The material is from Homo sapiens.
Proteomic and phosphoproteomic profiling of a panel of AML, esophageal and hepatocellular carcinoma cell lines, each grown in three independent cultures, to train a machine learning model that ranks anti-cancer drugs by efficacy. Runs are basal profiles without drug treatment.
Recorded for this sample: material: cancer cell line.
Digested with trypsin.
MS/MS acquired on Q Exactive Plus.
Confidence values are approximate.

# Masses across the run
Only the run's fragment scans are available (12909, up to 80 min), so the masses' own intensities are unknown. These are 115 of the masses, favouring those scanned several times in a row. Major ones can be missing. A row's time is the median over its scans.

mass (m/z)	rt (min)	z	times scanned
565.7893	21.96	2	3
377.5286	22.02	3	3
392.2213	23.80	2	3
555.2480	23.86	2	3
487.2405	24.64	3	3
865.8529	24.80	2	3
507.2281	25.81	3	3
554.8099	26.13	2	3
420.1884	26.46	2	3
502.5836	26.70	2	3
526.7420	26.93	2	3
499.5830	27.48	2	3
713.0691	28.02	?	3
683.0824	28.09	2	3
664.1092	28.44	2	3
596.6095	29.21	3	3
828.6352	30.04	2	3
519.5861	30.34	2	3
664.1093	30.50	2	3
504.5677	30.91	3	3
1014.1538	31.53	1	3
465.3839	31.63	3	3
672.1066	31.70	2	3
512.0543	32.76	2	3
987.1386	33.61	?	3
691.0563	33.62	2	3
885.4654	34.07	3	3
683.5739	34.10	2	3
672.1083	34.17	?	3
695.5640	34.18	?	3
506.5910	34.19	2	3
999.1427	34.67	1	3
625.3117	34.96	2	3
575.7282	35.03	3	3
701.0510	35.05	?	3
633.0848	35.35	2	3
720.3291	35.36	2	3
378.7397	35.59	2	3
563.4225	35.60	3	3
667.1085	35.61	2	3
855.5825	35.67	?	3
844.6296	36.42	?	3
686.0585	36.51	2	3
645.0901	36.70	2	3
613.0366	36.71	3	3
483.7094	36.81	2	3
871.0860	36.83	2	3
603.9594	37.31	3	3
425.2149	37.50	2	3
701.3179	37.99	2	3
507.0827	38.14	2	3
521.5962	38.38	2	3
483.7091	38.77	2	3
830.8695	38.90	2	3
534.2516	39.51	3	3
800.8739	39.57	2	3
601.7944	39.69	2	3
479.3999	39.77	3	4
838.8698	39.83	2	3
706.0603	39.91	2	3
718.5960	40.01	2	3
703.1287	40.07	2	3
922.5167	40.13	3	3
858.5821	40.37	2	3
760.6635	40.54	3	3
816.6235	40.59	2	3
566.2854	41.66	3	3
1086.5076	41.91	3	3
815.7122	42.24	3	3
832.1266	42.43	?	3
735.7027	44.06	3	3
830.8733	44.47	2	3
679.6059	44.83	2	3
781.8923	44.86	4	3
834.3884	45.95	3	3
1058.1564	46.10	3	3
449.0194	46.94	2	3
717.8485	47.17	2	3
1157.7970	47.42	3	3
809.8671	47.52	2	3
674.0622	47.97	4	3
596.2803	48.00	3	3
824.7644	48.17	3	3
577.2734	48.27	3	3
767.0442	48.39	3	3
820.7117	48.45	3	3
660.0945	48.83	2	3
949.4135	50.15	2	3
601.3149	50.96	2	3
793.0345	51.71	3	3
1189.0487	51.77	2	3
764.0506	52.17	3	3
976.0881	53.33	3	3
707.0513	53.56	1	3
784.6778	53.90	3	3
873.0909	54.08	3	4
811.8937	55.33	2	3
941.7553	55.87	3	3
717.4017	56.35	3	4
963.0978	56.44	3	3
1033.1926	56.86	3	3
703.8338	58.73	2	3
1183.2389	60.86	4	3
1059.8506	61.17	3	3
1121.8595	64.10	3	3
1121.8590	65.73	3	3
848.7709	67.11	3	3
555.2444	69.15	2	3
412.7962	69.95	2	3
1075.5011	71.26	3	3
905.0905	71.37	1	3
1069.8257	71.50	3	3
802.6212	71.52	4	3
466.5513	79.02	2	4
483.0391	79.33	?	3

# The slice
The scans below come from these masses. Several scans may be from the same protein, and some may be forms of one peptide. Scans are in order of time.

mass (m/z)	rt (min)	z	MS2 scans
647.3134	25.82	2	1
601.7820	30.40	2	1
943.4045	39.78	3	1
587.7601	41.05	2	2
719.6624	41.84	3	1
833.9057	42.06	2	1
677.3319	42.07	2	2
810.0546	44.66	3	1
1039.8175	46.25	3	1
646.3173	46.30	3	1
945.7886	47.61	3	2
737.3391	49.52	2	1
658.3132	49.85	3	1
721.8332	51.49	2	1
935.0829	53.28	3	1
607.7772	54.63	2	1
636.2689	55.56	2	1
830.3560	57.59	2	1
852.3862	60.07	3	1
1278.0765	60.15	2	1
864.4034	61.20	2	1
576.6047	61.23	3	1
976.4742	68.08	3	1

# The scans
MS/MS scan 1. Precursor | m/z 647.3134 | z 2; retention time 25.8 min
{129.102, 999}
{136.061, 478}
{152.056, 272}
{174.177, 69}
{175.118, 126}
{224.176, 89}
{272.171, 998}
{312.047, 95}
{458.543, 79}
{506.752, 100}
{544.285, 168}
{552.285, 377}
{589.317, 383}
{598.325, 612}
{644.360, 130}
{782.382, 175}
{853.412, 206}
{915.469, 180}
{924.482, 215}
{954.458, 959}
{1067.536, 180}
Best match: KLTATEGPGS[Phospho]PR (high, 99%)
Protein: RBBP8 N-terminal-like protein (RBBP8NL, Q8NC74)
Peak assignments:
{129.102, 999} n/a
{136.061, 478} n/a
{152.056, 272} n/a
{174.177, 69} n/a
{175.118, 126} y1
{224.176, 89} b2-H2O
{272.171, 998} y2
{312.047, 95} n/a
{458.543, 79} n/a
{506.752, 100} n/a
{544.285, 168} n/a
{552.285, 377} y6-H3PO4
{589.317, 383} n/a
{598.325, 612} prec-H3PO4++
{644.360, 130} b6
{782.382, 175} y8-H3PO4
{853.412, 206} y9-H3PO4
{915.469, 180} n/a
{924.482, 215} b10-H3PO4
{954.458, 959} y10-H3PO4
{1067.536, 180} y11-H3PO4

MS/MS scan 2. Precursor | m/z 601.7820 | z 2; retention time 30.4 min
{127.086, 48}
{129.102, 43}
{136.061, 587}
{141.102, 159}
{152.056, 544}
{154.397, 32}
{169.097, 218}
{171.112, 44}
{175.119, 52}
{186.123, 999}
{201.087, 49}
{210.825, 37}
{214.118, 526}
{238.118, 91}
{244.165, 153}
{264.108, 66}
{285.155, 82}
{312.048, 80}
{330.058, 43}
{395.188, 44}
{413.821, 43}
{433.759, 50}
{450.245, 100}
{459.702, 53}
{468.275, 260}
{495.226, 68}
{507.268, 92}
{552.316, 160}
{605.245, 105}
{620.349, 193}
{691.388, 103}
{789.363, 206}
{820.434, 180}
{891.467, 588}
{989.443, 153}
Best match: NVAEALGHS[Phospho]PK (high, 99%)
Protein: Interferon regulatory factor 2-binding protein 1 (IRF2BP1, Q8IU81)
Peak assignments:
{127.086, 48} n/a
{129.102, 43} y1-H2O
{136.061, 587} n/a
{141.102, 159} n/a
{152.056, 544} n/a
{154.397, 32} n/a
{169.097, 218} n/a
{171.112, 44} int. VA
{175.119, 52} n/a
{186.123, 999} a2
{201.087, 49} int. AE
{210.825, 37} n/a
{214.118, 526} b2
{238.118, 91} n/a
{244.165, 153} y2
{264.108, 66} n/a
{285.155, 82} b3
{312.048, 80} n/a
{330.058, 43} n/a
{395.188, 44} y7++
{413.821, 43} n/a
{433.759, 50} n/a
{450.245, 100} y4-H3PO4
{459.702, 53} y8++
{468.275, 260} n/a
{495.226, 68} y9++
{507.268, 92} y5-H3PO4
{552.316, 160} n/a
{605.245, 105} y5
{620.349, 193} y6-H3PO4
{691.388, 103} y7-H3PO4
{789.363, 206} y7
{820.434, 180} y8-H3PO4
{891.467, 588} y9-H3PO4
{989.443, 153} y9

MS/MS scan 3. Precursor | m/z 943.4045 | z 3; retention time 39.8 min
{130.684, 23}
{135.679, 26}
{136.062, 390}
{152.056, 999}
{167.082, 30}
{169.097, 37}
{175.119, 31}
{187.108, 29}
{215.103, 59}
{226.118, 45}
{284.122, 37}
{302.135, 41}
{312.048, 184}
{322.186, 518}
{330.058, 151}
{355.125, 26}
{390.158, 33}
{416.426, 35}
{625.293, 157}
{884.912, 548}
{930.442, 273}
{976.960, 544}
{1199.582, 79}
Best match: VDSSTNSSPSPQQSESLS[Phospho]PAHTSDFR (medium, 70%); alternatively VDSSTNSSPSPQQSES[Phospho]LSPAHTSDFR (very low, 15%); alternatively other (very low, 15%)
Same sequence; the site is what is uncertain.
Protein: B-cell CLL/lymphoma 7 protein family member B (BCL7B, Q9BQE9)
Peak assignments for the first candidate:
{130.684, 23} n/a
{135.679, 26} n/a
{136.062, 390} n/a
{152.056, 999} n/a
{167.082, 30} n/a
{169.097, 37} int. PA
{175.119, 31} y1
{187.108, 29} a2
{215.103, 59} b2
{226.118, 45} int. PQ
{284.122, 37} b3-H2O
{302.135, 41} b3
{312.048, 184} n/a
{322.186, 518} y2
{330.058, 151} n/a
{355.125, 26} n/a
{390.158, 33} n/a
{416.426, 35} n/a
{625.293, 157} y5
{884.912, 548} y16-H3PO4++
{930.442, 273} y8
{976.960, 544} y18-H3PO4++
{1199.582, 79} y11-H3PO4

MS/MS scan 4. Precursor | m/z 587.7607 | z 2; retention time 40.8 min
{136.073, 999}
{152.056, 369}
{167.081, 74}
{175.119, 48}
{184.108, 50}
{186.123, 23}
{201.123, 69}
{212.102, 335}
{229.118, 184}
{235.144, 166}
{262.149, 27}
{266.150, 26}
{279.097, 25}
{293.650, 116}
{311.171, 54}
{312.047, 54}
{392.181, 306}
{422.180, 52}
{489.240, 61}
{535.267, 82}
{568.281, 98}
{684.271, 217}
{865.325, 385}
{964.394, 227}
Best match: LDYVPS[Phospho]SASR (medium, 65%); alternatively LDYVPSS[Phospho]ASR (very low, 25%); alternatively LDYVPSSAS[Phospho]R (very low, 10%)
Same sequence; the site is what is uncertain.
Protein: Protein FAM83H (FAM83H, Q6ZRV2)
Peak assignments for the first candidate:
{136.073, 999} immonium Y
{152.056, 369} n/a
{167.081, 74} n/a
{175.119, 48} y1
{184.108, 50} n/a
{186.123, 23} n/a
{201.123, 69} a2
{212.102, 335} n/a
{229.118, 184} b2
{235.144, 166} n/a
{262.149, 27} y2
{266.150, 26} n/a
{279.097, 25} int. DY
{293.650, 116} y6-H3PO4++
{311.171, 54} n/a
{312.047, 54} n/a
{392.181, 306} b3
{422.180, 52} n/a
{489.240, 61} y5-H3PO4
{535.267, 82} n/a
{568.281, 98} n/a
{684.271, 217} y6
{865.325, 385} n/a
{964.394, 227} n/a

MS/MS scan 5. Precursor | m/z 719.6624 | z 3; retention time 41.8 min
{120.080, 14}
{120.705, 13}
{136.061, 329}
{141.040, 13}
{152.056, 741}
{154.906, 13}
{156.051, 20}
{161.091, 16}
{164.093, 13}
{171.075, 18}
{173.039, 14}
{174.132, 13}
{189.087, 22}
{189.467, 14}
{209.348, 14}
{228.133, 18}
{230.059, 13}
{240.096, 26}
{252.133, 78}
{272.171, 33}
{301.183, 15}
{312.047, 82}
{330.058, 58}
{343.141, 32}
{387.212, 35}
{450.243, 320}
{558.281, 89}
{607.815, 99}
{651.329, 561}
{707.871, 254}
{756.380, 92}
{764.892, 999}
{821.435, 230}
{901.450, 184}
Best match: STS[Phospho]C[Carbamidomethyl]INLSVTDAGGSAQRPR (medium, 80%); alternatively S[Phospho]TSC[Carbamidomethyl]INLSVTDAGGSAQRPR (very low, 15%); alternatively ST[Phospho]SC[Carbamidomethyl]INLSVTDAGGSAQRPR (very low, 5%)
Same sequence; the site is what is uncertain.
Protein: Protein spire homolog 2 (SPIRE2, Q8WWL2)
Peak assignments for the first candidate:
{120.080, 14} n/a
{120.705, 13} n/a
{136.061, 329} n/a
{141.040, 13} n/a
{152.056, 741} n/a
{154.906, 13} n/a
{156.051, 20} n/a
{161.091, 16} a2
{164.093, 13} n/a
{171.075, 18} b2-H2O
{173.039, 14} n/a
{174.132, 13} n/a
{189.087, 22} b2
{189.467, 14} n/a
{209.348, 14} n/a
{228.133, 18} int. IN
{230.059, 13} n/a
{240.096, 26} n/a
{252.133, 78} n/a
{272.171, 33} y2
{301.183, 15} n/a
{312.047, 82} n/a
{330.058, 58} n/a
{343.141, 32} n/a
{387.212, 35} n/a
{450.243, 320} y9++
{558.281, 89} y11++
{607.815, 99} y12++
{651.329, 561} y13++
{707.871, 254} y14++
{756.380, 92} y15-NH3++
{764.892, 999} y15++
{821.435, 230} y16++
{901.450, 184} y17++

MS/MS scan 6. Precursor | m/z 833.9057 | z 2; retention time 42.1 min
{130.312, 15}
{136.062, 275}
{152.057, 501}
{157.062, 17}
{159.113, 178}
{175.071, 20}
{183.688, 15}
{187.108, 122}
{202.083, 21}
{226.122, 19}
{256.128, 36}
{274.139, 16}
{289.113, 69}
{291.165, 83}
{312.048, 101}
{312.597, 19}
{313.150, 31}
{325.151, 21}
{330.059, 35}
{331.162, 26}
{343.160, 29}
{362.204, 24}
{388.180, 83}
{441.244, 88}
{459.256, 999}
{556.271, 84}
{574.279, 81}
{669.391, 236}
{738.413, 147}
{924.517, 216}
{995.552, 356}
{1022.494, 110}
Best match: SVSSNVASVS[Phospho]PIPAGSK (fairly high, 95%)
Protein: Cytoplasmic dynein 1 light intermediate chain 1 (DYNC1LI1, Q9Y6G9)
Peak assignments:
{130.312, 15} n/a
{136.062, 275} n/a
{152.057, 501} n/a
{157.062, 17} int. SS-H2O
{159.113, 178} a2
{175.071, 20} int. SS
{183.688, 15} n/a
{187.108, 122} b2
{202.083, 21} int. SN
{226.122, 19} n/a
{256.128, 36} b3-H2O
{274.139, 16} b3
{289.113, 69} int. SSN
{291.165, 83} y3
{312.048, 101} n/a
{312.597, 19} n/a
{313.150, 31} int. PAGS
{325.151, 21} n/a
{330.059, 35} n/a
{331.162, 26} n/a
{343.160, 29} b4-H2O
{362.204, 24} y4
{388.180, 83} int. VSSN
{441.244, 88} y5-H2O
{459.256, 999} y5
{556.271, 84} b6-H2O
{574.279, 81} b6
{669.391, 236} y7
{738.413, 147} y8-H3PO4
{924.517, 216} y10-H3PO4
{995.552, 356} y11-H3PO4
{1022.494, 110} y10

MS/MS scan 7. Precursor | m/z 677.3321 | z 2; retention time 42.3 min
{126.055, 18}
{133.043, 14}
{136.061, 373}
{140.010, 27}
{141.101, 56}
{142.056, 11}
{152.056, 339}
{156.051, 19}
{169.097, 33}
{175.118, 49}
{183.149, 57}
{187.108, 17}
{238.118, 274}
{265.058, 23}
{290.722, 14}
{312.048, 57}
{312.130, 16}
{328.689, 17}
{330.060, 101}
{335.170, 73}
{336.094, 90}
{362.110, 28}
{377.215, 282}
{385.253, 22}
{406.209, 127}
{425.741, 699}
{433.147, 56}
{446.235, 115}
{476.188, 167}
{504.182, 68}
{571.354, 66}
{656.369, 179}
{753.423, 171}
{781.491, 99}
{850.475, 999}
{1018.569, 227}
Best match: APS[Phospho]PAPPPLPSSR (high, 99%)
Protein: BAR/IMD domain-containing adapter protein 2-like 2 (BAIAP2L2, Q6UXY1)
Peak assignments:
{126.055, 18} n/a
{133.043, 14} n/a
{136.061, 373} n/a
{140.010, 27} n/a
{141.101, 56} a2
{142.056, 11} n/a
{152.056, 339} n/a
{156.051, 19} n/a
{169.097, 33} b2
{175.118, 49} y1
{183.149, 57} n/a
{187.108, 17} n/a
{238.118, 274} b3-H3PO4
{265.058, 23} int. PS[Phospho]
{290.722, 14} n/a
{312.048, 57} n/a
{312.130, 16} n/a
{328.689, 17} y6++
{330.060, 101} n/a
{335.170, 73} b4-H3PO4
{336.094, 90} b3
{362.110, 28} int. PS[Phospho]P
{377.215, 282} y7++
{385.253, 22} n/a
{406.209, 127} b5-H3PO4
{425.741, 699} y8++
{433.147, 56} b4
{446.235, 115} y4
{476.188, 167} a5
{504.182, 68} b5
{571.354, 66} n/a
{656.369, 179} y6
{753.423, 171} y7
{781.491, 99} n/a
{850.475, 999} y8
{1018.569, 227} y10

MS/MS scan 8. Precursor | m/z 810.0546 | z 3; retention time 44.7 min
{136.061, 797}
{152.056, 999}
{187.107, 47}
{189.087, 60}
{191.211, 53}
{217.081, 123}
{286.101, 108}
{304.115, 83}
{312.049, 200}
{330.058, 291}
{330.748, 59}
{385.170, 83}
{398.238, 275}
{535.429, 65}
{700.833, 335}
Best match: SESVANLQAQPSLNSIHSS[Phospho]PGPK (very low, 35%); alternatively SESVANLQAQPSLNSIHS[Phospho]SPGPK (very low, 10%); alternatively SESVANLQAQPSLNS[Phospho]IHSSPGPK (very low, 10%); alternatively SESVANLQAQPS[Phospho]LNSIHSSPGPK (very low, 5%); alternatively other (low, 40%)
Same sequence; the site is what is uncertain.
Protein: Kalirin (KALRN, O60229), if the peptide is right
Peak assignments for the first candidate:
{136.061, 797} n/a
{152.056, 999} n/a
{187.107, 47} n/a
{189.087, 60} a2
{191.211, 53} n/a
{217.081, 123} b2
{286.101, 108} b3-H2O
{304.115, 83} b3
{312.049, 200} n/a
{330.058, 291} n/a
{330.748, 59} n/a
{385.170, 83} b4-H2O
{398.238, 275} y4
{535.429, 65} n/a
{700.833, 335} y13++

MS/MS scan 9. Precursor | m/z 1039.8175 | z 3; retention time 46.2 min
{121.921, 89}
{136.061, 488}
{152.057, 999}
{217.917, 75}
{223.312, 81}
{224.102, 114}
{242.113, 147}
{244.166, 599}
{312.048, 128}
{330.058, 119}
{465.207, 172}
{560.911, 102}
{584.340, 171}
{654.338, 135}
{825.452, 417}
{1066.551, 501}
Best match: TNLTSQSSTTNLPGSPGS[Phospho]PGSPGSPGSPGSVPK (very low, 20%); alternatively TNLTSQSSTTNLPGS[Phospho]PGSPGSPGSPGSPGSVPK (very low, 20%); alternatively other (low, 60%)
Same sequence; the site is what is uncertain.
Protein: Serine/threonine-protein phosphatase 4 regulatory subunit 3A (PPP4R3A, Q6IN85), if the peptide is right
Peak assignments for the first candidate:
{121.921, 89} n/a
{136.061, 488} n/a
{152.057, 999} n/a
{217.917, 75} n/a
{223.312, 81} n/a
{224.102, 114} int. PGS-H2O
{242.113, 147} int. PGS
{244.166, 599} y2
{312.048, 128} n/a
{330.058, 119} n/a
{465.207, 172} n/a
{560.911, 102} n/a
{584.340, 171} y6
{654.338, 135} y15++
{825.452, 417} y9
{1066.551, 501} y12

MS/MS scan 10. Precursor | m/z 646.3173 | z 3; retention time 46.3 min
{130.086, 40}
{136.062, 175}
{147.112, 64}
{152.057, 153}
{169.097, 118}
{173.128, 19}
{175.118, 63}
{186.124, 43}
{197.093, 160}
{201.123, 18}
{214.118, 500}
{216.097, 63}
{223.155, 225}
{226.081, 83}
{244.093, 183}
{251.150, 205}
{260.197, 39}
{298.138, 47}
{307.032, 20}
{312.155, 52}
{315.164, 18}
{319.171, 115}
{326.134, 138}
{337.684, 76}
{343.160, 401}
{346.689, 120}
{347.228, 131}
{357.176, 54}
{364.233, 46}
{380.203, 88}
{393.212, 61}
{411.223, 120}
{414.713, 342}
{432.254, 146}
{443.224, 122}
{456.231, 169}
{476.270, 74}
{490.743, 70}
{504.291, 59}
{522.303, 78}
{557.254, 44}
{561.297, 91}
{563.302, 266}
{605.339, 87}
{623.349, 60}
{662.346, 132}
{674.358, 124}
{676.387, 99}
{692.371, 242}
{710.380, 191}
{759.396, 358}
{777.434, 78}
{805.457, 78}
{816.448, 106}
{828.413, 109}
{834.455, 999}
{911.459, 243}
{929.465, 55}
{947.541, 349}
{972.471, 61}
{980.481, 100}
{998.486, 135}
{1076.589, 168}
Best match: HIISATSLSTS[Phospho]PTELGSR (fairly high, 95%)
Protein: Protein PRRC2B (PRRC2B, Q5JSZ5)
Peak assignments:
{130.086, 40} n/a
{136.062, 175} n/a
{147.112, 64} n/a
{152.057, 153} n/a
{169.097, 118} n/a
{173.128, 19} n/a
{175.118, 63} y1
{186.124, 43} n/a
{197.093, 160} n/a
{201.123, 18} n/a
{214.118, 500} n/a
{216.097, 63} n/a
{223.155, 225} a2
{226.081, 83} n/a
{244.093, 183} n/a
{251.150, 205} b2
{260.197, 39} n/a
{298.138, 47} n/a
{307.032, 20} n/a
{312.155, 52} n/a
{315.164, 18} n/a
{319.171, 115} y3
{326.134, 138} n/a
{337.684, 76} n/a
{343.160, 401} n/a
{346.689, 120} b7-H2O++
{347.228, 131} n/a
{357.176, 54} n/a
{364.233, 46} b3
{380.203, 88} y7++
{393.212, 61} n/a
{411.223, 120} n/a
{414.713, 342} y8-H3PO4++
{432.254, 146} y4
{443.224, 122} n/a
{456.231, 169} n/a
{476.270, 74} n/a
{490.743, 70} n/a
{504.291, 59} b5-H2O
{522.303, 78} b5
{557.254, 44} n/a
{561.297, 91} y5
{563.302, 266} n/a
{605.339, 87} b6-H2O
{623.349, 60} b6
{662.346, 132} y6
{674.358, 124} n/a
{676.387, 99} n/a
{692.371, 242} b7-H2O
{710.380, 191} b7
{759.396, 358} y7
{777.434, 78} n/a
{805.457, 78} b8-H2O
{816.448, 106} n/a
{828.413, 109} y8-H3PO4
{834.455, 999} n/a
{911.459, 243} n/a
{929.465, 55} y9-H3PO4
{947.541, 349} n/a
{972.471, 61} n/a
{980.481, 100} n/a
{998.486, 135} n/a
{1076.589, 168} n/a

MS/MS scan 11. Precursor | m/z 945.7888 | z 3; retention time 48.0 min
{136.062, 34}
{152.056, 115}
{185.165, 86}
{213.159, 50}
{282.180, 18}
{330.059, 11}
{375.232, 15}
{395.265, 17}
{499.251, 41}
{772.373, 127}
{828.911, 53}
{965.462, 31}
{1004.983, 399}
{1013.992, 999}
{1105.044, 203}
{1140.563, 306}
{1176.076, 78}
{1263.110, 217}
Best match: VLSSAAS[Phospho]LPGSELPSSRPEGSQGGELSR (fairly high, 85%); alternatively other (very low, 15%)
Protein: Protein transport protein Sec16A (SEC16A, O15027)
Peak assignments:
{136.062, 34} n/a
{152.056, 115} n/a
{185.165, 86} a2
{213.159, 50} b2
{282.180, 18} b3-H2O
{330.059, 11} n/a
{375.232, 15} y3
{395.265, 17} n/a
{499.251, 41} n/a
{772.373, 127} y15++
{828.911, 53} y16++
{965.462, 31} y19++
{1004.983, 399} y20-H2O++
{1013.992, 999} y20++
{1105.044, 203} y22-H3PO4++
{1140.563, 306} y23-H3PO4++
{1176.076, 78} y24-H3PO4++
{1263.110, 217} y26-H3PO4++

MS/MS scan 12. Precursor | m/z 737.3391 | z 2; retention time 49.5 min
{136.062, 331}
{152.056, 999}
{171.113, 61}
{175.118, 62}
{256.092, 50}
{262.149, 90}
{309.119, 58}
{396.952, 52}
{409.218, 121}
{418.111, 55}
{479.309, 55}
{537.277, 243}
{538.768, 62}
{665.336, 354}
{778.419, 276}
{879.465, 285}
Best match: LGES[Phospho]QTLQQFSR (high, 99%)
Protein: Spectrin alpha chain, non-erythrocytic 1 (SPTAN1, Q13813)
Peak assignments:
{136.062, 331} n/a
{152.056, 999} n/a
{171.113, 61} b2
{175.118, 62} y1
{256.092, 50} n/a
{262.149, 90} y2
{309.119, 58} n/a
{396.952, 52} n/a
{409.218, 121} y3
{418.111, 55} n/a
{479.309, 55} n/a
{537.277, 243} y4
{538.768, 62} n/a
{665.336, 354} y5
{778.419, 276} y6
{879.465, 285} y7

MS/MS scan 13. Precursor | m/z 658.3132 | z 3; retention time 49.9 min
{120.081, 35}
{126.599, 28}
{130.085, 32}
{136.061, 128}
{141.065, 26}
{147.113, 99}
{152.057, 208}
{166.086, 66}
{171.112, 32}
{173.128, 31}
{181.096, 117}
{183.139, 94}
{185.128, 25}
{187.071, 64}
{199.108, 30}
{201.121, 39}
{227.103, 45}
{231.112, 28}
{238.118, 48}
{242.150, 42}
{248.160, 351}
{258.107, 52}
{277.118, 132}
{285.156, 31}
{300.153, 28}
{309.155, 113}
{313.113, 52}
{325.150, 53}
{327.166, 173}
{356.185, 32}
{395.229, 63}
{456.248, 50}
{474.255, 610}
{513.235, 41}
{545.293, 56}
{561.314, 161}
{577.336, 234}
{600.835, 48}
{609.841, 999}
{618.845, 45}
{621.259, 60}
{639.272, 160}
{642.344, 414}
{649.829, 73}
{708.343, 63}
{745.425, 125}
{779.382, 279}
Best match: ADSGPTQPPLSLS[Phospho]PAPETK (fairly high, 90%); alternatively ADSGPTQPPLS[Phospho]LSPAPETK (very low, 5%)
Same sequence; the site is what is uncertain.
Protein: Protein transport protein Sec16A (SEC16A, O15027)
Peak assignments for the first candidate:
{120.081, 35} n/a
{126.599, 28} n/a
{130.085, 32} y1-NH3
{136.061, 128} n/a
{141.065, 26} n/a
{147.113, 99} y1
{152.057, 208} n/a
{166.086, 66} n/a
{171.112, 32} int. PT-CO
{173.128, 31} int. LS-CO
{181.096, 117} int. PT-H2O
{183.139, 94} n/a
{185.128, 25} n/a
{187.071, 64} b2
{199.108, 30} int. PT
{201.121, 39} int. LS
{227.103, 45} int. PE
{231.112, 28} n/a
{238.118, 48} n/a
{242.150, 42} n/a
{248.160, 351} y2
{258.107, 52} n/a
{277.118, 132} n/a
{285.156, 31} n/a
{300.153, 28} n/a
{309.155, 113} int. PTQ-H2O
{313.113, 52} b4-H2O
{325.150, 53} n/a
{327.166, 173} int. PTQ
{356.185, 32} y7-H3PO4++
{395.229, 63} int. PPLS
{456.248, 50} y4-H2O
{474.255, 610} y4
{513.235, 41} n/a
{545.293, 56} y5
{561.314, 161} y11-H3PO4++
{577.336, 234} n/a
{600.835, 48} n/a
{609.841, 999} y12-H3PO4++
{618.845, 45} n/a
{621.259, 60} n/a
{639.272, 160} b7-H2O
{642.344, 414} y6
{649.829, 73} y12-H2O++
{708.343, 63} n/a
{745.425, 125} n/a
{779.382, 279} n/a

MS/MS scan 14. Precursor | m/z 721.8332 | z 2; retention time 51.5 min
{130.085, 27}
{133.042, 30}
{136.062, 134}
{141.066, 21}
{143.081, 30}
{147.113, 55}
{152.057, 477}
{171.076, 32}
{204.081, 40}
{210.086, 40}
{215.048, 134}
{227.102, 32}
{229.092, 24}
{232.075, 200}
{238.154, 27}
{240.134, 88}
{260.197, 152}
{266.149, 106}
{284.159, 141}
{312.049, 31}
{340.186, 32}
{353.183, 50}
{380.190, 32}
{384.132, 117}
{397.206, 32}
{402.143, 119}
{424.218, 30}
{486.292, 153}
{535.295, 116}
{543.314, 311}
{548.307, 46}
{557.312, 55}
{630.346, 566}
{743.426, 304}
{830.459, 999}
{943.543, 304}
Best match: AC[Carbamidomethyl]S[Phospho]TLSLSGPELK (medium, 80%); alternatively AC[Carbamidomethyl]ST[Phospho]LSLSGPELK (very low, 15%)
Same sequence; the site is what is uncertain.
Protein: Protein Shroom3 (SHROOM3, Q8TF72)
Peak assignments for the first candidate:
{130.085, 27} y1-NH3
{133.042, 30} immonium C(cam)
{136.062, 134} n/a
{141.066, 21} n/a
{143.081, 30} n/a
{147.113, 55} y1
{152.057, 477} n/a
{171.076, 32} n/a
{204.081, 40} a2
{210.086, 40} n/a
{215.048, 134} n/a
{227.102, 32} int. PE
{229.092, 24} n/a
{232.075, 200} b2
{238.154, 27} n/a
{240.134, 88} n/a
{260.197, 152} y2
{266.149, 106} n/a
{284.159, 141} n/a
{312.049, 31} n/a
{340.186, 32} int. PEL
{353.183, 50} n/a
{380.190, 32} n/a
{384.132, 117} n/a
{397.206, 32} int. GPEL
{402.143, 119} b4-H3PO4
{424.218, 30} n/a
{486.292, 153} y4
{535.295, 116} n/a
{543.314, 311} y5
{548.307, 46} n/a
{557.312, 55} y11-H3PO4++
{630.346, 566} y6
{743.426, 304} y7
{830.459, 999} y8
{943.543, 304} y9

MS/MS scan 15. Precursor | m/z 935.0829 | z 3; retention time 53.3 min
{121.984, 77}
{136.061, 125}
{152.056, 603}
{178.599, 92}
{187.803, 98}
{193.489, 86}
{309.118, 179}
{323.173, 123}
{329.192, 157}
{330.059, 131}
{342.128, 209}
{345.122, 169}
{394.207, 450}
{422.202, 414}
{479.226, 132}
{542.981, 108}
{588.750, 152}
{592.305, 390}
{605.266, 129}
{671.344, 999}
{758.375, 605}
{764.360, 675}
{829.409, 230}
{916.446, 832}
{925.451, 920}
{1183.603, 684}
Best match: QQSLGGSES[Phospho]PGPAPC[Carbamidomethyl]SPGLSASPASSPGR (low, 45%); alternatively QQS[Phospho]LGGSESPGPAPC[Carbamidomethyl]SPGLSASPASSPGR (very low, 25%); alternatively QQSLGGS[Phospho]ESPGPAPC[Carbamidomethyl]SPGLSASPASSPGR (very low, 20%)
Same sequence; the site is what is uncertain.
Protein: FHF complex subunit HOOK-interacting protein 1B (FHIP1B, Q8N612)
Peak assignments for the first candidate:
{121.984, 77} n/a
{136.061, 125} n/a
{152.056, 603} n/a
{178.599, 92} n/a
{187.803, 98} n/a
{193.489, 86} n/a
{309.118, 179} n/a
{323.173, 123} int. PGPA
{329.192, 157} y3
{330.059, 131} n/a
{342.128, 209} n/a
{345.122, 169} int. PC[Carbamidomethyl]S
{394.207, 450} n/a
{422.202, 414} n/a
{479.226, 132} n/a
{542.981, 108} n/a
{588.750, 152} n/a
{592.305, 390} y13++
{605.266, 129} n/a
{671.344, 999} y7
{758.375, 605} y8
{764.360, 675} y16++
{829.409, 230} y9
{916.446, 832} y10
{925.451, 920} y20++
{1183.603, 684} y13

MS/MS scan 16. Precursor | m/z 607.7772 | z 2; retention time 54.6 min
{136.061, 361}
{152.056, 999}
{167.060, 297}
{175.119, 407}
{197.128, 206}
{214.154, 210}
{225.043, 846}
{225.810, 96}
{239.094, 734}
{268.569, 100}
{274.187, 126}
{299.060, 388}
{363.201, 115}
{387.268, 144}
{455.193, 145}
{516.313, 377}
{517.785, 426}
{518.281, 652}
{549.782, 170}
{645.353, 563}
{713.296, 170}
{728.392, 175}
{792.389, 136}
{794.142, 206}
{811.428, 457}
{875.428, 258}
Best match: QIT[Phospho]M[Oxidation]EELVR (high, 99%)
Protein: Plectin (PLEC, Q15149)
Peak assignments:
{136.061, 361} n/a
{152.056, 999} n/a
{167.060, 297} n/a
{175.119, 407} y1
{197.128, 206} n/a
{214.154, 210} a2
{225.043, 846} n/a
{225.810, 96} n/a
{239.094, 734} n/a
{268.569, 100} n/a
{274.187, 126} y2
{299.060, 388} n/a
{363.201, 115} n/a
{387.268, 144} y3
{455.193, 145} n/a
{516.313, 377} y4
{517.785, 426} n/a
{518.281, 652} n/a
{549.782, 170} n/a
{645.353, 563} y5
{713.296, 170} n/a
{728.392, 175} y6-CH4SO
{792.389, 136} y6
{794.142, 206} n/a
{811.428, 457} n/a
{875.428, 258} y7-H3PO4

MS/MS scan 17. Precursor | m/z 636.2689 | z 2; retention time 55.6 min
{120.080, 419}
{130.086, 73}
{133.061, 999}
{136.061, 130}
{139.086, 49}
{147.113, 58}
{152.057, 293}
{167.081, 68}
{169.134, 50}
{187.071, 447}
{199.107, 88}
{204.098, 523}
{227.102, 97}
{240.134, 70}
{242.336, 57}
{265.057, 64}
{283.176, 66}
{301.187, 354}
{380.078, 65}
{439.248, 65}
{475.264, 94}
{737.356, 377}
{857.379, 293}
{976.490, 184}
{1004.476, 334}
Best match: unidentified

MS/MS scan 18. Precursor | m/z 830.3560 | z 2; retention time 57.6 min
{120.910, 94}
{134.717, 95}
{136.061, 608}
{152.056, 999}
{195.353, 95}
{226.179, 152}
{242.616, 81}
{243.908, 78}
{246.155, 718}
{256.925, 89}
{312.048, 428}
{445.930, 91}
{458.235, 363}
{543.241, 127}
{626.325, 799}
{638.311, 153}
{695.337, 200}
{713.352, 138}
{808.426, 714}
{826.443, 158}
Best match: ALSS[Phospho]DSILS[Phospho]PAPDAR (very low, 35%); alternatively ALSSDS[Phospho]ILS[Phospho]PAPDAR (very low, 25%); alternatively ALS[Phospho]SDSILS[Phospho]PAPDAR (very low, 25%); alternatively other (very low, 15%)
Same sequence; the site is what is uncertain.
Protein: Mitotic interactor and substrate of PLK1 (MISP, Q8IVT2)
Peak assignments for the first candidate:
{120.910, 94} n/a
{134.717, 95} n/a
{136.061, 608} n/a
{152.056, 999} n/a
{195.353, 95} n/a
{226.179, 152} n/a
{242.616, 81} n/a
{243.908, 78} n/a
{246.155, 718} y2
{256.925, 89} n/a
{312.048, 428} n/a
{445.930, 91} n/a
{458.235, 363} y4
{543.241, 127} b6-H3PO4
{626.325, 799} y6
{638.311, 153} n/a
{695.337, 200} y7-H3PO4
{713.352, 138} n/a
{808.426, 714} y8-H3PO4
{826.443, 158} n/a

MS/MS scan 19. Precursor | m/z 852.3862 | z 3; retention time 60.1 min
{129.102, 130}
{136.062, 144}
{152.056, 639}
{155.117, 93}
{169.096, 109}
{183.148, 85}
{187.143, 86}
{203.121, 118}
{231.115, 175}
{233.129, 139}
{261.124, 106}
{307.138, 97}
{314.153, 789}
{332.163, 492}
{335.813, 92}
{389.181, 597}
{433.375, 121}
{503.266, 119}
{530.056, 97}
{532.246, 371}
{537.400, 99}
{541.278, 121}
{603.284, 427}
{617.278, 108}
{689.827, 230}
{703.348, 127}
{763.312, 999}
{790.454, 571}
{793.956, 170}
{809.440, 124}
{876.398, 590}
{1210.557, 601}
Best match: VMTIPYQPMPASS[Phospho]PVIC[Carbamidomethyl]AGGQDR (low, 55%); alternatively VMTIPYQPMPAS[Phospho]SPVIC[Carbamidomethyl]AGGQDR (very low, 25%); alternatively VMTIPY[Phospho]QPMPASSPVIC[Carbamidomethyl]AGGQDR (very low, 5%)
Same sequence; the site is what is uncertain.
Protein: Poly(rC)-binding protein 1 (PCBP1, Q15365)
Peak assignments for the first candidate:
{129.102, 130} n/a
{136.062, 144} n/a
{152.056, 639} n/a
{155.117, 93} n/a
{169.096, 109} int. PA
{183.148, 85} n/a
{187.143, 86} n/a
{203.121, 118} a2
{231.115, 175} b2
{233.129, 139} int. PY-CO
{261.124, 106} int. PY
{307.138, 97} n/a
{314.153, 789} b3-H2O
{332.163, 492} b3
{335.813, 92} n/a
{389.181, 597} int. PYQ
{433.375, 121} n/a
{503.266, 119} n/a
{530.056, 97} n/a
{532.246, 371} y5
{537.400, 99} n/a
{541.278, 121} int. PVIC[Carbamidomethyl]A
{603.284, 427} y6
{617.278, 108} int. PYQPM
{689.827, 230} n/a
{703.348, 127} n/a
{763.312, 999} y7
{790.454, 571} n/a
{793.956, 170} n/a
{809.440, 124} n/a
{876.398, 590} y8
{1210.557, 601} n/a

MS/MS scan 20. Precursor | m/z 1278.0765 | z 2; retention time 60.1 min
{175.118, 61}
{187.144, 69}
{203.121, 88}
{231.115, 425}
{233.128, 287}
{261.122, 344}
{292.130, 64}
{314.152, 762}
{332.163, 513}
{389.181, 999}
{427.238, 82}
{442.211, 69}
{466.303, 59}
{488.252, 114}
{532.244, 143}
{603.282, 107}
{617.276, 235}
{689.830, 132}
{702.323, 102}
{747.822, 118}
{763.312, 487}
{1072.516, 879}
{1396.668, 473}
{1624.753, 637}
Best match: VMTIPYQPMPASS[Phospho]PVIC[Carbamidomethyl]AGGQDR (medium, 80%); alternatively VMTIPYQPMPAS[Phospho]SPVIC[Carbamidomethyl]AGGQDR (very low, 10%)
Same sequence; the site is what is uncertain.
Protein: Poly(rC)-binding protein 1 (PCBP1, Q15365)
Peak assignments for the first candidate:
{175.118, 61} y1
{187.144, 69} n/a
{203.121, 88} a2
{231.115, 425} b2
{233.128, 287} int. PY-CO
{261.122, 344} int. PY
{292.130, 64} int. YQ
{314.152, 762} b3-H2O
{332.163, 513} b3
{389.181, 999} int. PYQ
{427.238, 82} b4-H2O
{442.211, 69} n/a
{466.303, 59} n/a
{488.252, 114} n/a
{532.244, 143} y5
{603.282, 107} y6
{617.276, 235} int. PYQPM
{689.830, 132} n/a
{702.323, 102} n/a
{747.822, 118} y14++
{763.312, 487} y7
{1072.516, 879} y10
{1396.668, 473} y14-H3PO4
{1624.753, 637} y16-H3PO4

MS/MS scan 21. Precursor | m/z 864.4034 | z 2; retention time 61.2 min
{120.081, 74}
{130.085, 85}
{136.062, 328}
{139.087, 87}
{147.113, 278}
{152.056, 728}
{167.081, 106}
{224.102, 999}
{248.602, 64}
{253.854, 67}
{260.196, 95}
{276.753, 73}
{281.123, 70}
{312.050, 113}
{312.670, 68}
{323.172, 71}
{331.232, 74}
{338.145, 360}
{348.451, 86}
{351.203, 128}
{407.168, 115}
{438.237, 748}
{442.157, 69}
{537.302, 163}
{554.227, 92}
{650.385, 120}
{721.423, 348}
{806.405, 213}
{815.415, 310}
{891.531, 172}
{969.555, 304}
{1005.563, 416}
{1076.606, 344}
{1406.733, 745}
Best match: S[Phospho]PGGGSEANGLALVSGFK (high, 98%)
Protein: Tight junction protein ZO-3 (TJP3, O95049)
Peak assignments:
{120.081, 74} immonium F
{130.085, 85} y1-NH3
{136.062, 328} n/a
{139.087, 87} n/a
{147.113, 278} y1
{152.056, 728} n/a
{167.081, 106} b2-H3PO4
{224.102, 999} b3-H3PO4
{248.602, 64} n/a
{253.854, 67} n/a
{260.196, 95} n/a
{276.753, 73} n/a
{281.123, 70} b4-H3PO4
{312.050, 113} n/a
{312.670, 68} n/a
{323.172, 71} n/a
{331.232, 74} n/a
{338.145, 360} b5-H3PO4
{348.451, 86} n/a
{351.203, 128} y3
{407.168, 115} n/a
{438.237, 748} y4
{442.157, 69} n/a
{537.302, 163} y5
{554.227, 92} b7-H3PO4
{650.385, 120} y6
{721.423, 348} y7
{806.405, 213} n/a
{815.415, 310} prec-H3PO4++
{891.531, 172} y9
{969.555, 304} n/a
{1005.563, 416} y10
{1076.606, 344} y11
{1406.733, 745} y15

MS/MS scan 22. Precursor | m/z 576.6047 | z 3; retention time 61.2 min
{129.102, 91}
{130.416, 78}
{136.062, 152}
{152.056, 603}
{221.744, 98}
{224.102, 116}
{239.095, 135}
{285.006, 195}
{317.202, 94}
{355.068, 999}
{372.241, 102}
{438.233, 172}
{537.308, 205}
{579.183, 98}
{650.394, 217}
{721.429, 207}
The same neutral mass as scan 21, in a different charge state and at about the same time. The peaks in common include scan 21's y4, y5, y6 and y7.
Best match: S[Phospho]PGGGSEANGLALVSGFK (medium, 80%); alternatively SPGGGS[Phospho]EANGLALVSGFK (very low, 10%)
Same sequence; the site is what is uncertain.
Protein: Tight junction protein ZO-3 (TJP3, O95049)
Peak assignments for the first candidate:
{129.102, 91} y1-H2O
{130.416, 78} n/a
{136.062, 152} n/a
{152.056, 603} n/a
{221.744, 98} n/a
{224.102, 116} b3-H3PO4
{239.095, 135} n/a
{285.006, 195} n/a
{317.202, 94} n/a
{355.068, 999} n/a
{372.241, 102} n/a
{438.233, 172} y4
{537.308, 205} y5
{579.183, 98} n/a
{650.394, 217} y6
{721.429, 207} y7

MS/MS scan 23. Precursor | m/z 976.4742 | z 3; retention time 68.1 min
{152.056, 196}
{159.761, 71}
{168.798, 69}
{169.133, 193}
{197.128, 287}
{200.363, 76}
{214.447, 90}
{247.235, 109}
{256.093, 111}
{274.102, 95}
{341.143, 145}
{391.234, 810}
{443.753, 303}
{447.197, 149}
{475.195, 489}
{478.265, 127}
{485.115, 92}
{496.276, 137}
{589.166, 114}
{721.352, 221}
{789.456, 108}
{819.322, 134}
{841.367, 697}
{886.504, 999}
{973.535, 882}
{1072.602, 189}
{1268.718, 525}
Best match: DSAAPS[Phospho]PIPGADNLSADPVVSPPTSIPFK (fairly high, 85%); alternatively other (very low, 15%)
Protein: FK506-binding protein 15 (FKBP15, Q5T1M5)
Peak assignments:
{152.056, 196} n/a
{159.761, 71} n/a
{168.798, 69} n/a
{169.133, 193} int. PV-CO
{197.128, 287} int. PV
{200.363, 76} n/a
{214.447, 90} n/a
{247.235, 109} n/a
{256.093, 111} b3-H2O
{274.102, 95} b3
{341.143, 145} int. PGAD
{391.234, 810} y3
{443.753, 303} y8++
{447.197, 149} n/a
{475.195, 489} int. PS[Phospho]PI
{478.265, 127} y9-H2O++
{485.115, 92} n/a
{496.276, 137} int. PPTSI
{589.166, 114} n/a
{721.352, 221} b8-H3PO4
{789.456, 108} y7
{819.322, 134} b8
{841.367, 697} n/a
{886.504, 999} y8
{973.535, 882} y9
{1072.602, 189} y10
{1268.718, 525} y12

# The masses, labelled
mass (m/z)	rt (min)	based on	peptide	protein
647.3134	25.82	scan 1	KLTATEGPGS[Phospho]PR	RBBP8NL
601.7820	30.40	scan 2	NVAEALGHS[Phospho]PK	IRF2BP1
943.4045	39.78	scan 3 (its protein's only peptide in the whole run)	VDSSTNSSPSPQQSESLS[Phospho]PAHTSDFR (site uncertain)	BCL7B (rests on one peptide)
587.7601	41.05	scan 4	LDYVPS[Phospho]SASR (site uncertain)	FAM83H
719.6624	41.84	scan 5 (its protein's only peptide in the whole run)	STS[Phospho]C[Carbamidomethyl]INLSVTDAGGSAQRPR (site uncertain)	SPIRE2 (rests on one peptide)
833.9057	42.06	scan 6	SVSSNVASVS[Phospho]PIPAGSK	DYNC1LI1
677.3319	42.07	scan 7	APS[Phospho]PAPPPLPSSR	BAIAP2L2
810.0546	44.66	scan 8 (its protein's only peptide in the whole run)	SESVANLQAQPSLNSIHSS[Phospho]PGPK (only a guess)	KALRN, if the peptide is right (rests on one peptide)
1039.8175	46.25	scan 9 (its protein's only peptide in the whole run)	TNLTSQSSTTNLPGSPGS[Phospho]PGSPGSPGSPGSVPK (only a guess)	PPP4R3A, if the peptide is right (rests on one peptide)
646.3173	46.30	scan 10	HIISATSLSTS[Phospho]PTELGSR	PRRC2B
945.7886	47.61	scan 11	VLSSAAS[Phospho]LPGSELPSSRPEGSQGGELSR	SEC16A
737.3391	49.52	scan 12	LGES[Phospho]QTLQQFSR	SPTAN1
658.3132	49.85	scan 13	ADSGPTQPPLSLS[Phospho]PAPETK (site uncertain)	SEC16A
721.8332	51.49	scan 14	AC[Carbamidomethyl]S[Phospho]TLSLSGPELK (site uncertain)	SHROOM3
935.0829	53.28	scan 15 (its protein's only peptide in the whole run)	QQSLGGSES[Phospho]PGPAPC[Carbamidomethyl]SPGLSASPASSPGR (site uncertain)	FHIP1B (rests on one peptide)
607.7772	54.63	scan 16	QIT[Phospho]M[Oxidation]EELVR	PLEC
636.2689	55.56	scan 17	unknown	-
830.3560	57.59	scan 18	ALSS[Phospho]DSILS[Phospho]PAPDAR (site uncertain)	MISP
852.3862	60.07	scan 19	VMTIPYQPMPASS[Phospho]PVIC[Carbamidomethyl]AGGQDR (site uncertain)	PCBP1
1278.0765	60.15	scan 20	VMTIPYQPMPASS[Phospho]PVIC[Carbamidomethyl]AGGQDR (site uncertain)	PCBP1
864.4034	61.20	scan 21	S[Phospho]PGGGSEANGLALVSGFK	TJP3
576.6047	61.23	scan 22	S[Phospho]PGGGSEANGLALVSGFK (site uncertain)	TJP3
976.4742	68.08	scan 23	DSAAPS[Phospho]PIPGADNLSADPVVSPPTSIPFK	FKBP15

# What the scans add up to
- Scans 11 and 13: 2 peptides of Protein transport protein Sec16A (SEC16A, O15027). These scans cover residues 2071-2089 and 2265-2292 of its 2357 residues.